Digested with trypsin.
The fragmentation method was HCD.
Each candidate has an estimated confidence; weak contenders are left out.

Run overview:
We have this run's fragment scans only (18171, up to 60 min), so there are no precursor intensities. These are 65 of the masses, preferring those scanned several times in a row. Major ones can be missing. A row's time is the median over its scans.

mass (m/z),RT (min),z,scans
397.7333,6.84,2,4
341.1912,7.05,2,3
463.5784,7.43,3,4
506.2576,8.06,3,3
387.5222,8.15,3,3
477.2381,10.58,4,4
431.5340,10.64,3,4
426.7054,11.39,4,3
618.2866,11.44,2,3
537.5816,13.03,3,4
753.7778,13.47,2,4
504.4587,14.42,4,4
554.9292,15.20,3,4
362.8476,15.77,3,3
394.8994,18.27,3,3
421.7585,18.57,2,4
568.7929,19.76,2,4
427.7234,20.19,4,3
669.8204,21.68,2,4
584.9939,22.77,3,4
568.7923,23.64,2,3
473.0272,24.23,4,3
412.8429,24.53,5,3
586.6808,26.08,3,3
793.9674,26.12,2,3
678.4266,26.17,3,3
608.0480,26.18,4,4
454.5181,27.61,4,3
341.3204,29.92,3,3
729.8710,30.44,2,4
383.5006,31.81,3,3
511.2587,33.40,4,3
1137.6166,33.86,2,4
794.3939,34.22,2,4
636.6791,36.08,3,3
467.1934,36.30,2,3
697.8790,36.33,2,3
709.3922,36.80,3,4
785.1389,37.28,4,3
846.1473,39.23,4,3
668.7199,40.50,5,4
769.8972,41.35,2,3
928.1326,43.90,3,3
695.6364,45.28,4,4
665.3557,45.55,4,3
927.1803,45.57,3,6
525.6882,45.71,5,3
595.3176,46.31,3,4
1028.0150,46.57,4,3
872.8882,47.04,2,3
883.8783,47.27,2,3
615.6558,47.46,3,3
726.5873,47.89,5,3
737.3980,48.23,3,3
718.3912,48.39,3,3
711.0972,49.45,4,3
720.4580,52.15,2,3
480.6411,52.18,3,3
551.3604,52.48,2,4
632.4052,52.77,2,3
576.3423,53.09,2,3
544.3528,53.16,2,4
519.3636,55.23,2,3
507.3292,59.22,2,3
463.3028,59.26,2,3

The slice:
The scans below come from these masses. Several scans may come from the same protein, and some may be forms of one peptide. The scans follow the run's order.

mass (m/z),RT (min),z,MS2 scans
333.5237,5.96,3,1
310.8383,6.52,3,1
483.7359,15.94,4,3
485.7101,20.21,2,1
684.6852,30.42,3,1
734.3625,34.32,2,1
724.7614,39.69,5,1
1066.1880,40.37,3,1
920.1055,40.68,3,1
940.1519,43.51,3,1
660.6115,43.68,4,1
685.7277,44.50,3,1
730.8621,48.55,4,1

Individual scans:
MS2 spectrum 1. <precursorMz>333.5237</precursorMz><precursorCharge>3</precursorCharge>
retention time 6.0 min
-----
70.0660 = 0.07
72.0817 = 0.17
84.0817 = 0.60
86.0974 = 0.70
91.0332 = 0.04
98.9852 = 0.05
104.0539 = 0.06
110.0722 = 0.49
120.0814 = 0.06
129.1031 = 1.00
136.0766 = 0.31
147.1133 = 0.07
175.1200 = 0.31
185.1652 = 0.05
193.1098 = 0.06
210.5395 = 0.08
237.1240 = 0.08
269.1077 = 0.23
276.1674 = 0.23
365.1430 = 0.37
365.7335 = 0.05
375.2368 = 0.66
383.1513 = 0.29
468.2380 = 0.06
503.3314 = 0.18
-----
Hits:
1) HMNIKVTR | 99%
Ion assignments:
-----
70.0660 = 0.07 [none]
72.0817 = 0.17 [immonium V]
84.0817 = 0.60 [immonium K-NH3]
86.0974 = 0.70 [immonium L/I]
91.0332 = 0.04 [none]
98.9852 = 0.05 [none]
104.0539 = 0.06 [immonium M]
110.0722 = 0.49 [immonium H]
120.0814 = 0.06 [none]
129.1031 = 1.00 [none]
136.0766 = 0.31 [none]
147.1133 = 0.07 [none]
175.1200 = 0.31 [y(1)]
185.1652 = 0.05 [none]
193.1098 = 0.06 [none]
210.5395 = 0.08 [none]
237.1240 = 0.08 [none]
269.1077 = 0.23 [b(2)]
276.1674 = 0.23 [y(2)]
365.1430 = 0.37 [b(3)-H2O]
365.7335 = 0.05 [y(6) 2+]
375.2368 = 0.66 [y(3)]
383.1513 = 0.29 [b(3)]
468.2380 = 0.06 [none]
503.3314 = 0.18 [y(4)]
-----

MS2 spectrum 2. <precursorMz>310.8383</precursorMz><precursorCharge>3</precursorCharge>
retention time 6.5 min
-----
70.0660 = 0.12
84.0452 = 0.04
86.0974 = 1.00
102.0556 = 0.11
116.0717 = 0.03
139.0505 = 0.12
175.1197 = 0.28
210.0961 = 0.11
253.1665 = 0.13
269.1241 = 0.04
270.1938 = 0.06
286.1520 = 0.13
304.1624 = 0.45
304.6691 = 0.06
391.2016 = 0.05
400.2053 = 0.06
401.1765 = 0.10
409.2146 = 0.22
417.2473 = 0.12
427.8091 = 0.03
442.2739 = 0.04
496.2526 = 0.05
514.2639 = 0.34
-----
Hits:
1) LREDLER | 85%
Protein: Small ribosomal subunit protein uS13 (RPS18, P62269) (or a close relative)
Ion assignments:
-----
70.0660 = 0.12 [none]
84.0452 = 0.04 [immonium E-H2O]
86.0974 = 1.00 [immonium L/I]
102.0556 = 0.11 [immonium E]
116.0717 = 0.03 [none]
139.0505 = 0.12 [none]
175.1197 = 0.28 [y(1)]
210.0961 = 0.11 [none]
253.1665 = 0.13 [b(2)-NH3]
269.1241 = 0.04 [none]
270.1938 = 0.06 [b(2)]
286.1520 = 0.13 [y(2)-H2O]
304.1624 = 0.45 [y(2)]
304.6691 = 0.06 [none]
391.2016 = 0.05 [none]
400.2053 = 0.06 [y(6)-H2O 2+]
401.1765 = 0.10 [internal RED]
409.2146 = 0.22 [y(6) 2+]
417.2473 = 0.12 [y(3)]
427.8091 = 0.03 [none]
442.2739 = 0.04 [none]
496.2526 = 0.05 [b(4)-H2O]
514.2639 = 0.34 [b(4)]
-----

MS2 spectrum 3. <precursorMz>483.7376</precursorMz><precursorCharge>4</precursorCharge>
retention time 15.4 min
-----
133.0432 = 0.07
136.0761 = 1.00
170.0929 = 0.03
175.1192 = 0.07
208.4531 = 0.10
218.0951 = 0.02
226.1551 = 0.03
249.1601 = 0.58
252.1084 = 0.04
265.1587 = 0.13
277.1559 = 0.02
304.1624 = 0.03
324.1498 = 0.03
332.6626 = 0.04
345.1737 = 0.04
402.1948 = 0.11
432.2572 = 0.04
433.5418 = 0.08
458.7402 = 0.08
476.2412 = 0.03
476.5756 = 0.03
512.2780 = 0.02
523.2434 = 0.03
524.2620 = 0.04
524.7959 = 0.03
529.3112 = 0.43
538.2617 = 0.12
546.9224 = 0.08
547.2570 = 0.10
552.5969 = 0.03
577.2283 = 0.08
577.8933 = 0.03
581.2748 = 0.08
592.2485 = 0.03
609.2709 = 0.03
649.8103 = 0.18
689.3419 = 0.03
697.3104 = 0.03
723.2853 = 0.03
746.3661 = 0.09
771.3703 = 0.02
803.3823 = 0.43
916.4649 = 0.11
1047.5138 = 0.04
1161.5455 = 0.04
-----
Hits: no peptide assigned

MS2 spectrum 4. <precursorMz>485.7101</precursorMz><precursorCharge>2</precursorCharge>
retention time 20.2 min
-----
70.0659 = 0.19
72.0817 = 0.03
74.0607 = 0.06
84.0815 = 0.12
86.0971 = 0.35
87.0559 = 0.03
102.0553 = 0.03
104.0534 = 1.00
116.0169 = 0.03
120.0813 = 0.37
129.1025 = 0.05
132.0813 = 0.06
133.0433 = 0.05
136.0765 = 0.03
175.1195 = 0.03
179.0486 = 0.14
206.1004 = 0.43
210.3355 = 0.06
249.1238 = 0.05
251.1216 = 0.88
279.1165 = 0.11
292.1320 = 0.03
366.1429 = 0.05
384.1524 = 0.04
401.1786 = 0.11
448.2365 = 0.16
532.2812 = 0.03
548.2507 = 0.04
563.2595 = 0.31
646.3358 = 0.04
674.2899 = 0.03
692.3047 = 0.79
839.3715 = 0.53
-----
Hits:
1) MFLEDC[+57.0215]R | 60%
2) MFELDC[+57.0215]R | 15%
These differ by one swap of neighbours.
Ion assignments (first sequence):
-----
70.0659 = 0.19 [none]
72.0817 = 0.03 [none]
74.0607 = 0.06 [none]
84.0815 = 0.12 [none]
86.0971 = 0.35 [immonium L/I]
87.0559 = 0.03 [none]
102.0553 = 0.03 [immonium E]
104.0534 = 1.00 [immonium M]
116.0169 = 0.03 [none]
120.0813 = 0.37 [immonium F]
129.1025 = 0.05 [none]
132.0813 = 0.06 [none]
133.0433 = 0.05 [immonium C(cam)]
136.0765 = 0.03 [none]
175.1195 = 0.03 [y(1)]
179.0486 = 0.14 [none]
206.1004 = 0.43 [none]
210.3355 = 0.06 [none]
249.1238 = 0.05 [none]
251.1216 = 0.88 [a(2)]
279.1165 = 0.11 [b(2)]
292.1320 = 0.03 [none]
366.1429 = 0.05 [none]
384.1524 = 0.04 [none]
401.1786 = 0.11 [none]
448.2365 = 0.16 [none]
532.2812 = 0.03 [none]
548.2507 = 0.04 [none]
563.2595 = 0.31 [none]
646.3358 = 0.04 [none]
674.2899 = 0.03 [y(5)-H2O]
692.3047 = 0.79 [y(5)]
839.3715 = 0.53 [y(6)]
-----

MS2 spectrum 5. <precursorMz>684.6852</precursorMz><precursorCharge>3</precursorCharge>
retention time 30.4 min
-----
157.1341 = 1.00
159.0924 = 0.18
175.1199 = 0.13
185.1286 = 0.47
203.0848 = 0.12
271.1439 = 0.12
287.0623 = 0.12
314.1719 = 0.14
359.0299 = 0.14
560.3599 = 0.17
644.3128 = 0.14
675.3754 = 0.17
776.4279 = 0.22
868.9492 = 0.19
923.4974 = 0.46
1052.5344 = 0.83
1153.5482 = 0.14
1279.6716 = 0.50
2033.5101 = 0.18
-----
Hits:
1) ALMATEGVNIEFTDSGIKR | 99%
Ion assignments:
-----
157.1341 = 1.00 [a(2)]
159.0924 = 0.18 [none]
175.1199 = 0.13 [y(1)]
185.1286 = 0.47 [b(2)]
203.0848 = 0.12 [internal MA]
271.1439 = 0.12 [none]
287.0623 = 0.12 [none]
314.1719 = 0.14 [none]
359.0299 = 0.14 [none]
560.3599 = 0.17 [y(5)]
644.3128 = 0.14 [none]
675.3754 = 0.17 [y(6)]
776.4279 = 0.22 [y(7)]
868.9492 = 0.19 [y(16) 2+]
923.4974 = 0.46 [y(8)]
1052.5344 = 0.83 [y(9)]
1153.5482 = 0.14 [none]
1279.6716 = 0.50 [y(11)]
2033.5101 = 0.18 [none]
-----

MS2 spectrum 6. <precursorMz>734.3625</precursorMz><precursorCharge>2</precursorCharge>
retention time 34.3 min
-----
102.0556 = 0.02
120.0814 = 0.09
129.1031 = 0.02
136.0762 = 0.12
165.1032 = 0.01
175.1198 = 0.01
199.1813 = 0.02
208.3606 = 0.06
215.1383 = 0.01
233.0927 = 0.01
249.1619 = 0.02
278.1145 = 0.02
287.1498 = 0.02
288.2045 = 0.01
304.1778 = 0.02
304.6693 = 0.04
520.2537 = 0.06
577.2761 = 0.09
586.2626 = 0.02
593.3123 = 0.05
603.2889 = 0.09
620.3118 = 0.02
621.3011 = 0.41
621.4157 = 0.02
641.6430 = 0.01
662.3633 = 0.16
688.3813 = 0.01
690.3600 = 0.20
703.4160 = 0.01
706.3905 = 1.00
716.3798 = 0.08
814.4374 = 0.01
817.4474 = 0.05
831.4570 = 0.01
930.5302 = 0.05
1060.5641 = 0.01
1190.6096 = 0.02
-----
Hits:
1) YNMELTLEEAVR | 75%
Ion assignments:
-----
102.0556 = 0.02 [immonium E]
120.0814 = 0.09 [none]
129.1031 = 0.02 [none]
136.0762 = 0.12 [immonium Y]
165.1032 = 0.01 [none]
175.1198 = 0.01 [y(1)]
199.1813 = 0.02 [none]
208.3606 = 0.06 [none]
215.1383 = 0.01 [none]
233.0927 = 0.01 [none]
249.1619 = 0.02 [none]
278.1145 = 0.02 [b(2)]
287.1498 = 0.02 [none]
288.2045 = 0.01 [none]
304.1778 = 0.02 [none]
304.6693 = 0.04 [none]
520.2537 = 0.06 [none]
577.2761 = 0.09 [none]
586.2626 = 0.02 [none]
593.3123 = 0.05 [none]
603.2889 = 0.09 [none]
620.3118 = 0.02 [none]
621.3011 = 0.41 [none]
621.4157 = 0.02 [none]
641.6430 = 0.01 [none]
662.3633 = 0.16 [none]
688.3813 = 0.01 [none]
690.3600 = 0.20 [none]
703.4160 = 0.01 [none]
706.3905 = 1.00 [none]
716.3798 = 0.08 [none]
814.4374 = 0.01 [none]
817.4474 = 0.05 [y(7)]
831.4570 = 0.01 [none]
930.5302 = 0.05 [y(8)]
1060.5641 = 0.01 [none]
1190.6096 = 0.02 [y(10)]
-----

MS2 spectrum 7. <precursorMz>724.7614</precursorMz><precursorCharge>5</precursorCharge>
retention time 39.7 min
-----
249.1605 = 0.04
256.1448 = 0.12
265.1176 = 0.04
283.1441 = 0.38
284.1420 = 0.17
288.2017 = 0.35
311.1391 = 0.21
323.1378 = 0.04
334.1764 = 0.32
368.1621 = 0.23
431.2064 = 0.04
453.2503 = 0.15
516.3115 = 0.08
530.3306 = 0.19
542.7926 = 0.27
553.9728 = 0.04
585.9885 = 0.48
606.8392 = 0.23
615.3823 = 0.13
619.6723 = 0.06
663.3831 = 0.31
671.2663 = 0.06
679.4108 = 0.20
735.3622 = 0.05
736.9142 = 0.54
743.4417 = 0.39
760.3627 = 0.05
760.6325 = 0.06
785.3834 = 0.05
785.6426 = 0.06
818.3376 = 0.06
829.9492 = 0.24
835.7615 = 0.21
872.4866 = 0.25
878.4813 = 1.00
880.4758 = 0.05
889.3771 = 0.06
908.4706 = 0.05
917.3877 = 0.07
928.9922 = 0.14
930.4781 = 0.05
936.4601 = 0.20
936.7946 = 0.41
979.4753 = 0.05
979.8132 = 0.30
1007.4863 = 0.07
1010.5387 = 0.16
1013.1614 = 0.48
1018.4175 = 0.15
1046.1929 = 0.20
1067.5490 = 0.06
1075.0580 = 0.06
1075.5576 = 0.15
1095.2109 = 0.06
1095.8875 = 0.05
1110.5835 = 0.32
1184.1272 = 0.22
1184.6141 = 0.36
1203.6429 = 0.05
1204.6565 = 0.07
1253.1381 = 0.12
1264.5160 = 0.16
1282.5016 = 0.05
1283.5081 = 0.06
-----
Hits:
1) LGYFVTESSEHFAEYTPWFIKPGREDLIER picked at isotope +3 | 99%
Ion assignments:
-----
249.1605 = 0.04 [none]
256.1448 = 0.12 [internal PW-CO]
265.1176 = 0.04 [internal YT]
283.1441 = 0.38 [internal YF-CO]
284.1420 = 0.17 [internal PW]
288.2017 = 0.35 [none]
311.1391 = 0.21 [internal YF]
323.1378 = 0.04 [none]
334.1764 = 0.32 [b(3)]
368.1621 = 0.23 [internal GYF]
431.2064 = 0.04 [internal PWF]
453.2503 = 0.15 [none]
516.3115 = 0.08 [none]
530.3306 = 0.19 [y(4)]
542.7926 = 0.27 [y(9) 2+]
553.9728 = 0.04 [none]
585.9885 = 0.48 [y(14) 3+]
606.8392 = 0.23 [y(10) 2+]
615.3823 = 0.13 [none]
619.6723 = 0.06 [y(15) 3+]
663.3831 = 0.31 [y(11) 2+]
671.2663 = 0.06 [none]
679.4108 = 0.20 [none]
735.3622 = 0.05 [none]
736.9142 = 0.54 [y(12) 2+]
743.4417 = 0.39 [none]
760.3627 = 0.05 [none]
760.6325 = 0.06 [none]
785.3834 = 0.05 [none]
785.6426 = 0.06 [none]
818.3376 = 0.06 [none]
829.9492 = 0.24 [y(13) 2+]
835.7615 = 0.21 [none]
872.4866 = 0.25 [none]
878.4813 = 1.00 [y(14) 2+]
880.4758 = 0.05 [none]
889.3771 = 0.06 [none]
908.4706 = 0.05 [none]
917.3877 = 0.07 [none]
928.9922 = 0.14 [y(15) 2+]
930.4781 = 0.05 [none]
936.4601 = 0.20 [y(23) 3+]
936.7946 = 0.41 [y(23) 3+ M+1]
979.4753 = 0.05 [y(24) 3+]
979.8132 = 0.30 [y(24) 3+ M+1]
1007.4863 = 0.07 [none]
1010.5387 = 0.16 [y(16) 2+]
1013.1614 = 0.48 [y(25) 3+]
1018.4175 = 0.15 [none]
1046.1929 = 0.20 [y(26) 3+]
1067.5490 = 0.06 [y(9)-NH3]
1075.0580 = 0.06 [y(17) 2+]
1075.5576 = 0.15 [y(17) 2+ M+1]
1095.2109 = 0.06 [y(27) 3+]
1095.8875 = 0.05 [none]
1110.5835 = 0.32 [y(18) 2+]
1184.1272 = 0.22 [y(19) 2+]
1184.6141 = 0.36 [none]
1203.6429 = 0.05 [none]
1204.6565 = 0.07 [none]
1253.1381 = 0.12 [none]
1264.5160 = 0.16 [none]
1282.5016 = 0.05 [none]
1283.5081 = 0.06 [none]
-----

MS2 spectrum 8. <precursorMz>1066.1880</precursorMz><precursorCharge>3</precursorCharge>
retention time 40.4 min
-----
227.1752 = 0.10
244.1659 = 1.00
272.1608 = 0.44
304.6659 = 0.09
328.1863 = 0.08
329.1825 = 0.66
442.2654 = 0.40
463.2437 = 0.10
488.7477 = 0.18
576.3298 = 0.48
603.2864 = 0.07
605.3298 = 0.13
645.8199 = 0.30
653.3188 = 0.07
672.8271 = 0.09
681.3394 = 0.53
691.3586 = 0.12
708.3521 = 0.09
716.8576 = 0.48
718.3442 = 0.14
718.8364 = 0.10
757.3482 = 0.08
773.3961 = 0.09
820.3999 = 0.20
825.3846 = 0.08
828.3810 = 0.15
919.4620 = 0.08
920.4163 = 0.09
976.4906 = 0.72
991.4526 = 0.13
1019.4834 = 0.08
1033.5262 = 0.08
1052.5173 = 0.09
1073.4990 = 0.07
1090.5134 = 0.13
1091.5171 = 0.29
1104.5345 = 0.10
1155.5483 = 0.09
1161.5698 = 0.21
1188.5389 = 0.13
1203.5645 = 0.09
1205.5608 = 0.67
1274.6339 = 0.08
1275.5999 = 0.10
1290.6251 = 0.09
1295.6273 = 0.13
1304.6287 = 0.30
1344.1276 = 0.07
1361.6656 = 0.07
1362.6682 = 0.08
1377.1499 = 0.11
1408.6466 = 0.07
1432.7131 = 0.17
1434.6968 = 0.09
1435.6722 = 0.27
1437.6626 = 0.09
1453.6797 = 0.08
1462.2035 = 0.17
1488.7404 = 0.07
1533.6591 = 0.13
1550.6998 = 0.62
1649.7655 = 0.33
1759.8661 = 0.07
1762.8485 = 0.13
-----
Hits:
1) ADMVAHVFHSVASKYDVMNDLM[+15.9949]SFGIHR picked at isotope +3 | 55%
Ion assignments:
-----
227.1752 = 0.10 [none]
244.1659 = 1.00 [none]
272.1608 = 0.44 [none]
304.6659 = 0.09 [none]
328.1863 = 0.08 [none]
329.1825 = 0.66 [none]
442.2654 = 0.40 [none]
463.2437 = 0.10 [none]
488.7477 = 0.18 [y(8) 2+]
576.3298 = 0.48 [none]
603.2864 = 0.07 [y(10) 2+]
605.3298 = 0.13 [none]
645.8199 = 0.30 [none]
653.3188 = 0.07 [none]
672.8271 = 0.09 [none]
681.3394 = 0.53 [none]
691.3586 = 0.12 [none]
708.3521 = 0.09 [none]
716.8576 = 0.48 [none]
718.3442 = 0.14 [y(12) 2+]
718.8364 = 0.10 [none]
757.3482 = 0.08 [none]
773.3961 = 0.09 [none]
820.3999 = 0.20 [none]
825.3846 = 0.08 [none]
828.3810 = 0.15 [none]
919.4620 = 0.08 [none]
920.4163 = 0.09 [none]
976.4906 = 0.72 [y(8)]
991.4526 = 0.13 [y(17)-H2O 2+]
1019.4834 = 0.08 [none]
1033.5262 = 0.08 [none]
1052.5173 = 0.09 [none]
1073.4990 = 0.07 [y(9)-H2O]
1090.5134 = 0.13 [none]
1091.5171 = 0.29 [y(9)]
1104.5345 = 0.10 [none]
1155.5483 = 0.09 [none]
1161.5698 = 0.21 [none]
1188.5389 = 0.13 [y(10)-NH3]
1203.5645 = 0.09 [none]
1205.5608 = 0.67 [y(10)]
1274.6339 = 0.08 [none]
1275.5999 = 0.10 [none]
1290.6251 = 0.09 [none]
1295.6273 = 0.13 [none]
1304.6287 = 0.30 [none]
1344.1276 = 0.07 [none]
1361.6656 = 0.07 [none]
1362.6682 = 0.08 [none]
1377.1499 = 0.11 [none]
1408.6466 = 0.07 [none]
1432.7131 = 0.17 [none]
1434.6968 = 0.09 [none]
1435.6722 = 0.27 [y(12)]
1437.6626 = 0.09 [none]
1453.6797 = 0.08 [none]
1462.2035 = 0.17 [none]
1488.7404 = 0.07 [none]
1533.6591 = 0.13 [y(13)-NH3]
1550.6998 = 0.62 [y(13)]
1649.7655 = 0.33 [y(14)-CH4SO]
1759.8661 = 0.07 [none]
1762.8485 = 0.13 [none]
-----

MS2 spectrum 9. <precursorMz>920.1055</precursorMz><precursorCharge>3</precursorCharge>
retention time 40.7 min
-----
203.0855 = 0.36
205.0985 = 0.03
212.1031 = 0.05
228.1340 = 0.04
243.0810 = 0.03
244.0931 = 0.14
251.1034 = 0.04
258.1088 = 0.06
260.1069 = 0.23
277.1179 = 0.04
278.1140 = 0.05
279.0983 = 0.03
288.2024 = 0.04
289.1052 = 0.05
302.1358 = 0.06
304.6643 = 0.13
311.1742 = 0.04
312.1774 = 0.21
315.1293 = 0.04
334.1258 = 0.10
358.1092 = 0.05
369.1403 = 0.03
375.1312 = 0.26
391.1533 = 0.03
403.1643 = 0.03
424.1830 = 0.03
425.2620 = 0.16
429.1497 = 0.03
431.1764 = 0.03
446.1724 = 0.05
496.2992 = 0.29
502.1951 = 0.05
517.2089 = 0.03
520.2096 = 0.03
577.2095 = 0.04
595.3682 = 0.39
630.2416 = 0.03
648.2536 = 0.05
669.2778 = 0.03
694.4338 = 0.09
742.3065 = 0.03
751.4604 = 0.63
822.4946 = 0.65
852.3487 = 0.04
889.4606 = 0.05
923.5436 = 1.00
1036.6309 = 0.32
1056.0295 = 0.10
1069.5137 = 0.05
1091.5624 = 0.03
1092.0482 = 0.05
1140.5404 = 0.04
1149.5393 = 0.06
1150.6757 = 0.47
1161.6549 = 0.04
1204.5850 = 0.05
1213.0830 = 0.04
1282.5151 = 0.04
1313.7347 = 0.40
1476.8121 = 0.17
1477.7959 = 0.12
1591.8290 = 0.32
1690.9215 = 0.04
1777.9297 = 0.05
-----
Hits:
1) AMMQDAGFESVDYYNLTAGVVALHR | 99%
Ion assignments:
-----
203.0855 = 0.36 [b(2)]
205.0985 = 0.03 [internal GF]
212.1031 = 0.05 [none]
228.1340 = 0.04 [internal NL]
243.0810 = 0.03 [none]
244.0931 = 0.14 [internal QD]
251.1034 = 0.04 [internal DY-CO]
258.1088 = 0.06 [none]
260.1069 = 0.23 [internal MQ]
277.1179 = 0.04 [internal FE]
278.1140 = 0.05 [internal YN]
279.0983 = 0.03 [internal DY]
288.2024 = 0.04 [none]
289.1052 = 0.05 [none]
302.1358 = 0.06 [internal SVD]
304.6643 = 0.13 [none]
311.1742 = 0.04 [none]
312.1774 = 0.21 [y(2)]
315.1293 = 0.04 [internal QDA]
334.1258 = 0.10 [b(3)]
358.1092 = 0.05 [none]
369.1403 = 0.03 [none]
375.1312 = 0.26 [internal MQD]
391.1533 = 0.03 [none]
403.1643 = 0.03 [none]
424.1830 = 0.03 [none]
425.2620 = 0.16 [y(3)]
429.1497 = 0.03 [none]
431.1764 = 0.03 [internal ESVD]
446.1724 = 0.05 [internal MQDA]
496.2992 = 0.29 [y(4)]
502.1951 = 0.05 [none]
517.2089 = 0.03 [none]
520.2096 = 0.03 [none]
577.2095 = 0.04 [b(5)]
595.3682 = 0.39 [y(5)]
630.2416 = 0.03 [b(6)-H2O]
648.2536 = 0.05 [b(6)]
669.2778 = 0.03 [none]
694.4338 = 0.09 [y(6)]
742.3065 = 0.03 [none]
751.4604 = 0.63 [y(7)]
822.4946 = 0.65 [y(8)]
852.3487 = 0.04 [b(8)]
889.4606 = 0.05 [y(16) 2+]
923.5436 = 1.00 [y(9)]
1036.6309 = 0.32 [y(10)]
1056.0295 = 0.10 [y(19) 2+]
1069.5137 = 0.05 [none]
1091.5624 = 0.03 [y(20) 2+]
1092.0482 = 0.05 [none]
1140.5404 = 0.04 [y(21)-NH3 2+]
1149.5393 = 0.06 [none]
1150.6757 = 0.47 [y(11)]
1161.6549 = 0.04 [none]
1204.5850 = 0.05 [y(22)-NH3 2+]
1213.0830 = 0.04 [y(22) 2+]
1282.5151 = 0.04 [b(12)]
1313.7347 = 0.40 [y(12)]
1476.8121 = 0.17 [y(13)]
1477.7959 = 0.12 [none]
1591.8290 = 0.32 [y(14)]
1690.9215 = 0.04 [y(15)]
1777.9297 = 0.05 [y(16)]
-----

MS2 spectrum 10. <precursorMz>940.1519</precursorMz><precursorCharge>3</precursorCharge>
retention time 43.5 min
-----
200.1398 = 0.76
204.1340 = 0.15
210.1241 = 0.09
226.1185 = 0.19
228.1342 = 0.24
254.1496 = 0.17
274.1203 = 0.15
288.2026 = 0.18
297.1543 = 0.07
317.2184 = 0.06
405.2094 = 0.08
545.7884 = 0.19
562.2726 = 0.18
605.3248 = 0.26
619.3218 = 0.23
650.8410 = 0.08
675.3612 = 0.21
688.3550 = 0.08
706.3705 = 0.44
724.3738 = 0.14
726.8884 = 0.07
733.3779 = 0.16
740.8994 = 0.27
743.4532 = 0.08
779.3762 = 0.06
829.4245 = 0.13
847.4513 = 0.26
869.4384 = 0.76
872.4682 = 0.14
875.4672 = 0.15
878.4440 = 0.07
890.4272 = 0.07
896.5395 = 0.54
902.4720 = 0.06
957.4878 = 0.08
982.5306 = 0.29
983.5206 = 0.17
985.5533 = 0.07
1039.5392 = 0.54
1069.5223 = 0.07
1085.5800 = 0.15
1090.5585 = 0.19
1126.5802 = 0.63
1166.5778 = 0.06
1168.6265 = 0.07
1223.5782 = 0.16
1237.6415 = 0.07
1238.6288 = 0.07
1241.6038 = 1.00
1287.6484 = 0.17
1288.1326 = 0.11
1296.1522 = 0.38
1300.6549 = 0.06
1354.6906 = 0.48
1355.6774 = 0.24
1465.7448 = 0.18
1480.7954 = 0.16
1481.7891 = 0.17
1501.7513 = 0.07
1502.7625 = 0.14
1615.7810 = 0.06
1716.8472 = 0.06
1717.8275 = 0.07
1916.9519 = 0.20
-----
Hits:
1) QVPQAQHISLTNFLDSGLYTSLTER | 99%
Ion assignments:
-----
200.1398 = 0.76 [a(2)]
204.1340 = 0.15 [none]
210.1241 = 0.09 [b(2)-H2O]
226.1185 = 0.19 [internal PQ]
228.1342 = 0.24 [b(2)]
254.1496 = 0.17 [none]
274.1203 = 0.15 [none]
288.2026 = 0.18 [none]
297.1543 = 0.07 [internal PQA]
317.2184 = 0.06 [none]
405.2094 = 0.08 [y(3)]
545.7884 = 0.19 [none]
562.2726 = 0.18 [internal PQAQH]
605.3248 = 0.26 [y(5)]
619.3218 = 0.23 [none]
650.8410 = 0.08 [b(12)-NH3 2+]
675.3612 = 0.21 [internal PQAQHI]
688.3550 = 0.08 [y(6)-H2O]
706.3705 = 0.44 [y(6)]
724.3738 = 0.14 [b(13)-NH3 2+]
726.8884 = 0.07 [none]
733.3779 = 0.16 [none]
740.8994 = 0.27 [none]
743.4532 = 0.08 [none]
779.3762 = 0.06 [none]
829.4245 = 0.13 [none]
847.4513 = 0.26 [none]
869.4384 = 0.76 [y(7)]
872.4682 = 0.14 [none]
875.4672 = 0.15 [none]
878.4440 = 0.07 [none]
890.4272 = 0.07 [none]
896.5395 = 0.54 [none]
902.4720 = 0.06 [b(8)]
957.4878 = 0.08 [none]
982.5306 = 0.29 [y(8)]
983.5206 = 0.17 [none]
985.5533 = 0.07 [none]
1039.5392 = 0.54 [y(9)]
1069.5223 = 0.07 [none]
1085.5800 = 0.15 [b(10)-NH3]
1090.5585 = 0.19 [none]
1126.5802 = 0.63 [y(10)]
1166.5778 = 0.06 [none]
1168.6265 = 0.07 [none]
1223.5782 = 0.16 [y(11)-H2O]
1237.6415 = 0.07 [none]
1238.6288 = 0.07 [y(22)-H2O 2+]
1241.6038 = 1.00 [y(11)]
1287.6484 = 0.17 [y(23)-NH3 2+]
1288.1326 = 0.11 [none]
1296.1522 = 0.38 [y(23) 2+]
1300.6549 = 0.06 [b(12)-NH3]
1354.6906 = 0.48 [y(12)]
1355.6774 = 0.24 [none]
1465.7448 = 0.18 [none]
1480.7954 = 0.16 [none]
1481.7891 = 0.17 [none]
1501.7513 = 0.07 [y(13)]
1502.7625 = 0.14 [none]
1615.7810 = 0.06 [y(14)]
1716.8472 = 0.06 [y(15)]
1717.8275 = 0.07 [none]
1916.9519 = 0.20 [y(17)]
-----

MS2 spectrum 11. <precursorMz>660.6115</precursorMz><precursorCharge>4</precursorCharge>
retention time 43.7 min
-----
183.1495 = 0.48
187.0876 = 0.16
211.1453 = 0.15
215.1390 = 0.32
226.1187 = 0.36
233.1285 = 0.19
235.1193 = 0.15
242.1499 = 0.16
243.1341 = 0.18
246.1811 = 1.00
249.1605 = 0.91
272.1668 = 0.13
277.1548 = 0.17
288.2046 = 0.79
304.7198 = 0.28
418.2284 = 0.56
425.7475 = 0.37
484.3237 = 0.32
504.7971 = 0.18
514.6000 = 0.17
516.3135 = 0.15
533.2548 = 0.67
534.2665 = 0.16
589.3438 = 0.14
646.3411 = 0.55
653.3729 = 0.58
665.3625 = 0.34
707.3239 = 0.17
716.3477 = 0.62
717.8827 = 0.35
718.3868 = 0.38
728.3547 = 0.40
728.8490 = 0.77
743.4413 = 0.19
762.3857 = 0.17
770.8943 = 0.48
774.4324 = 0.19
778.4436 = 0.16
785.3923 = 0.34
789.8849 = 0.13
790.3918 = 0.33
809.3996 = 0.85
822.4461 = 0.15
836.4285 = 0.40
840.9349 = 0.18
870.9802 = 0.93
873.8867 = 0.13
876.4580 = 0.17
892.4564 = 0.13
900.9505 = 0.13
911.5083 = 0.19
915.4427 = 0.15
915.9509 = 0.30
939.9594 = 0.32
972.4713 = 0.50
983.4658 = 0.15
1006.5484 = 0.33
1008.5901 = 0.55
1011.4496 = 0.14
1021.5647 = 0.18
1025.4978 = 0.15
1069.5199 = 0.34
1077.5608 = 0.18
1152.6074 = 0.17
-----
Hits:
1) IQSGELSAIPHQLIMDKIYDVLR | 90%
Ion assignments:
-----
183.1495 = 0.48 [none]
187.0876 = 0.16 [none]
211.1453 = 0.15 [none]
215.1390 = 0.32 [none]
226.1187 = 0.36 [none]
233.1285 = 0.19 [none]
235.1193 = 0.15 [none]
242.1499 = 0.16 [b(2)]
243.1341 = 0.18 [none]
246.1811 = 1.00 [none]
249.1605 = 0.91 [none]
272.1668 = 0.13 [none]
277.1548 = 0.17 [none]
288.2046 = 0.79 [y(2)]
304.7198 = 0.28 [none]
418.2284 = 0.56 [none]
425.7475 = 0.37 [none]
484.3237 = 0.32 [none]
504.7971 = 0.18 [none]
514.6000 = 0.17 [none]
516.3135 = 0.15 [none]
533.2548 = 0.67 [none]
534.2665 = 0.16 [none]
589.3438 = 0.14 [none]
646.3411 = 0.55 [none]
653.3729 = 0.58 [none]
665.3625 = 0.34 [y(5)]
707.3239 = 0.17 [none]
716.3477 = 0.62 [none]
717.8827 = 0.35 [none]
718.3868 = 0.38 [none]
728.3547 = 0.40 [none]
728.8490 = 0.77 [none]
743.4413 = 0.19 [none]
762.3857 = 0.17 [none]
770.8943 = 0.48 [none]
774.4324 = 0.19 [none]
778.4436 = 0.16 [y(6)]
785.3923 = 0.34 [none]
789.8849 = 0.13 [none]
790.3918 = 0.33 [none]
809.3996 = 0.85 [none]
822.4461 = 0.15 [y(13) 2+]
836.4285 = 0.40 [none]
840.9349 = 0.18 [none]
870.9802 = 0.93 [y(14) 2+]
873.8867 = 0.13 [none]
876.4580 = 0.17 [none]
892.4564 = 0.13 [none]
900.9505 = 0.13 [none]
911.5083 = 0.19 [none]
915.4427 = 0.15 [none]
915.9509 = 0.30 [none]
939.9594 = 0.32 [none]
972.4713 = 0.50 [none]
983.4658 = 0.15 [none]
1006.5484 = 0.33 [y(17) 2+]
1008.5901 = 0.55 [none]
1011.4496 = 0.14 [none]
1021.5647 = 0.18 [y(8)]
1025.4978 = 0.15 [none]
1069.5199 = 0.34 [none]
1077.5608 = 0.18 [none]
1152.6074 = 0.17 [y(9)]
-----

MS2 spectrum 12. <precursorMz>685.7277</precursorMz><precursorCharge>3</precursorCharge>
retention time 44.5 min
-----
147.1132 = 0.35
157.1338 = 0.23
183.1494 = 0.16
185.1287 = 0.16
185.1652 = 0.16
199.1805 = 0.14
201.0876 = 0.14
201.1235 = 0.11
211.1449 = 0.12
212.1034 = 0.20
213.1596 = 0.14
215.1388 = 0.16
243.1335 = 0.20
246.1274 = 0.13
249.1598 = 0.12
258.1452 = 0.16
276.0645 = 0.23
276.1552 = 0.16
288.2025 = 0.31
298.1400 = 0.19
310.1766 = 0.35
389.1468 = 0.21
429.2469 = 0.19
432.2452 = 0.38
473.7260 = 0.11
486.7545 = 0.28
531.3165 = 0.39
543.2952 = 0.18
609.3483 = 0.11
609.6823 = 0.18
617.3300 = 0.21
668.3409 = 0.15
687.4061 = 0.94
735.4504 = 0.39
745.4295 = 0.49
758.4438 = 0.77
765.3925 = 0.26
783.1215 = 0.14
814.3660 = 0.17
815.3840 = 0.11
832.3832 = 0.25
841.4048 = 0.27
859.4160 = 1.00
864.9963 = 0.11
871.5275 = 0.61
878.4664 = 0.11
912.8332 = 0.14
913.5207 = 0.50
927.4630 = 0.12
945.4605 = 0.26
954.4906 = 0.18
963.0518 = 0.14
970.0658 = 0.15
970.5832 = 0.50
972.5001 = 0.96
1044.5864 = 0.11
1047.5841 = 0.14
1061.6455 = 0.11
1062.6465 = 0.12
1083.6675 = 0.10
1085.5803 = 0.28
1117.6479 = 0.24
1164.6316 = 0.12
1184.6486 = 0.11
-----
Hits:
1) ESGKASLADIIVLAGVVGVEK | 99%
Ion assignments:
-----
147.1132 = 0.35 [y(1)]
157.1338 = 0.23 [internal LA-CO]
183.1494 = 0.16 [none]
185.1287 = 0.16 [internal LA]
185.1652 = 0.16 [internal IV-CO]
199.1805 = 0.14 [none]
201.0876 = 0.14 [none]
201.1235 = 0.11 [internal SL]
211.1449 = 0.12 [none]
212.1034 = 0.20 [none]
213.1596 = 0.14 [internal IV]
215.1388 = 0.16 [none]
243.1335 = 0.20 [none]
246.1274 = 0.13 [none]
249.1598 = 0.12 [none]
258.1452 = 0.16 [y(2)-H2O]
276.0645 = 0.23 [none]
276.1552 = 0.16 [y(2)]
288.2025 = 0.31 [none]
298.1400 = 0.19 [none]
310.1766 = 0.35 [none]
389.1468 = 0.21 [none]
429.2469 = 0.19 [none]
432.2452 = 0.38 [y(4)]
473.7260 = 0.11 [none]
486.7545 = 0.28 [b(10) 2+]
531.3165 = 0.39 [y(5)]
543.2952 = 0.18 [b(11) 2+]
609.3483 = 0.11 [none]
609.6823 = 0.18 [none]
617.3300 = 0.21 [none]
668.3409 = 0.15 [none]
687.4061 = 0.94 [y(7)]
735.4504 = 0.39 [none]
745.4295 = 0.49 [none]
758.4438 = 0.77 [y(8)]
765.3925 = 0.26 [none]
783.1215 = 0.14 [none]
814.3660 = 0.17 [none]
815.3840 = 0.11 [none]
832.3832 = 0.25 [none]
841.4048 = 0.27 [b(9)-H2O]
859.4160 = 1.00 [b(9)]
864.9963 = 0.11 [none]
871.5275 = 0.61 [y(9)]
878.4664 = 0.11 [none]
912.8332 = 0.14 [none]
913.5207 = 0.50 [none]
927.4630 = 0.12 [none]
945.4605 = 0.26 [none]
954.4906 = 0.18 [b(10)-H2O]
963.0518 = 0.14 [none]
970.0658 = 0.15 [none]
970.5832 = 0.50 [y(10)]
972.5001 = 0.96 [b(10)]
1044.5864 = 0.11 [none]
1047.5841 = 0.14 [none]
1061.6455 = 0.11 [none]
1062.6465 = 0.12 [none]
1083.6675 = 0.10 [y(11)]
1085.5803 = 0.28 [b(11)]
1117.6479 = 0.24 [none]
1164.6316 = 0.12 [none]
1184.6486 = 0.11 [b(12)]
-----

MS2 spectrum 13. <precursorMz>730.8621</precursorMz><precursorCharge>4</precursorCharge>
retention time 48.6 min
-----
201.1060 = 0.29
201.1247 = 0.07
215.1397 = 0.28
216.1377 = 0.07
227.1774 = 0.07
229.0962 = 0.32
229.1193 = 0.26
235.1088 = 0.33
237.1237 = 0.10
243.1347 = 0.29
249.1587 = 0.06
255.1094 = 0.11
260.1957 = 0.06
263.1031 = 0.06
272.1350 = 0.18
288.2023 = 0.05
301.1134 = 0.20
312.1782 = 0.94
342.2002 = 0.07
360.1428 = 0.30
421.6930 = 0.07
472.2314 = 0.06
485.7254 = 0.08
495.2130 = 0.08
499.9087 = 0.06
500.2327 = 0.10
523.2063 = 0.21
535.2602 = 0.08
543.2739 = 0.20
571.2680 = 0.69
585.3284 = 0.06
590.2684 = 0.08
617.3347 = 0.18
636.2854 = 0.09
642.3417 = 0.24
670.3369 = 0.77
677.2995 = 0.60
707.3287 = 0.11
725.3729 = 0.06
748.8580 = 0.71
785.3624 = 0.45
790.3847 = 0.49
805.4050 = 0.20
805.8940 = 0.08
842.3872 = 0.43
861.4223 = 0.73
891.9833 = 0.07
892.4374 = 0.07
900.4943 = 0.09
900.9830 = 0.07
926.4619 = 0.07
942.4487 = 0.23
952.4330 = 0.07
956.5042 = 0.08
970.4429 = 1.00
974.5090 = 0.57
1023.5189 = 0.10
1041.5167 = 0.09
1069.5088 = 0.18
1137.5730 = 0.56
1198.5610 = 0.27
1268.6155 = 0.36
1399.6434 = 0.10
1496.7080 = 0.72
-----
Hits:
1) DRPMAVN[+0.9840]GQVEILPMMYLALSYDHR | 99%
Ion assignments:
-----
201.1060 = 0.29 [none]
201.1247 = 0.07 [internal LS]
215.1397 = 0.28 [internal EI-CO]
216.1377 = 0.07 [none]
227.1774 = 0.07 [internal IL]
229.0962 = 0.32 [none]
229.1193 = 0.26 [internal VE]
235.1088 = 0.33 [none]
237.1237 = 0.10 [none]
243.1347 = 0.29 [internal EI]
249.1587 = 0.06 [none]
255.1094 = 0.11 [b(2)-NH3]
260.1957 = 0.06 [none]
263.1031 = 0.06 [none]
272.1350 = 0.18 [b(2)]
288.2023 = 0.05 [none]
301.1134 = 0.20 [internal N[+0.9840]GQ]
312.1782 = 0.94 [y(2)]
342.2002 = 0.07 [none]
360.1428 = 0.30 [internal PMM]
421.6930 = 0.07 [b(8) 2+]
472.2314 = 0.06 [a(4)]
485.7254 = 0.08 [b(9) 2+]
495.2130 = 0.08 [none]
499.9087 = 0.06 [none]
500.2327 = 0.10 [b(4)]
523.2063 = 0.21 [internal PMMY]
535.2602 = 0.08 [b(10) 2+]
543.2739 = 0.20 [a(5)]
571.2680 = 0.69 [b(5)]
585.3284 = 0.06 [none]
590.2684 = 0.08 [y(4)]
617.3347 = 0.18 [none]
636.2854 = 0.09 [none]
642.3417 = 0.24 [a(6)]
670.3369 = 0.77 [b(6)]
677.2995 = 0.60 [y(5)]
707.3287 = 0.11 [internal PMMYLA]
725.3729 = 0.06 [none]
748.8580 = 0.71 [y(12) 2+]
785.3624 = 0.45 [b(7)]
790.3847 = 0.49 [y(6)]
805.4050 = 0.20 [y(13) 2+]
805.8940 = 0.08 [none]
842.3872 = 0.43 [b(8)]
861.4223 = 0.73 [y(7)]
891.9833 = 0.07 [none]
892.4374 = 0.07 [b(16) 2+]
900.4943 = 0.09 [none]
900.9830 = 0.07 [none]
926.4619 = 0.07 [y(15) 2+]
942.4487 = 0.23 [a(9)]
952.4330 = 0.07 [b(9)-H2O]
956.5042 = 0.08 [y(8)-H2O]
970.4429 = 1.00 [b(9)]
974.5090 = 0.57 [y(8)]
1023.5189 = 0.10 [none]
1041.5167 = 0.09 [a(10)]
1069.5088 = 0.18 [b(10)]
1137.5730 = 0.56 [y(9)]
1198.5610 = 0.27 [b(11)]
1268.6155 = 0.36 [y(10)]
1399.6434 = 0.10 [y(11)]
1496.7080 = 0.72 [y(12)]
-----

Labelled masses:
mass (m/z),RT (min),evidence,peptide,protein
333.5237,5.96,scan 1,HMNIKVTR,-
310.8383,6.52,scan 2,LREDLER,RPS18 (or a close relative)
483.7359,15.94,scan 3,unassigned,-
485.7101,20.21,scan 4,MFLEDC[+57.0215]R (uncertain),-
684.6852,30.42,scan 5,ALMATEGVNIEFTDSGIKR,-
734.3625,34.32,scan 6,YNMELTLEEAVR (uncertain),-
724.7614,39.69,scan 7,LGYFVTESSEHFAEYTPWFIKPGREDLIER picked at isotope +3,-
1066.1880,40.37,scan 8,ADMVAHVFHSVASKYDVMNDLM[+15.9949]SFGIHR picked at isotope +3 (uncertain),-
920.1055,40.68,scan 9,AMMQDAGFESVDYYNLTAGVVALHR,-
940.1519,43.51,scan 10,QVPQAQHISLTNFLDSGLYTSLTER,-
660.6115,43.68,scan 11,IQSGELSAIPHQLIMDKIYDVLR,-
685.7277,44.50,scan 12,ESGKASLADIIVLAGVVGVEK,-
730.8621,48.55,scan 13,DRPMAVN[+0.9840]GQVEILPMMYLALSYDHR,-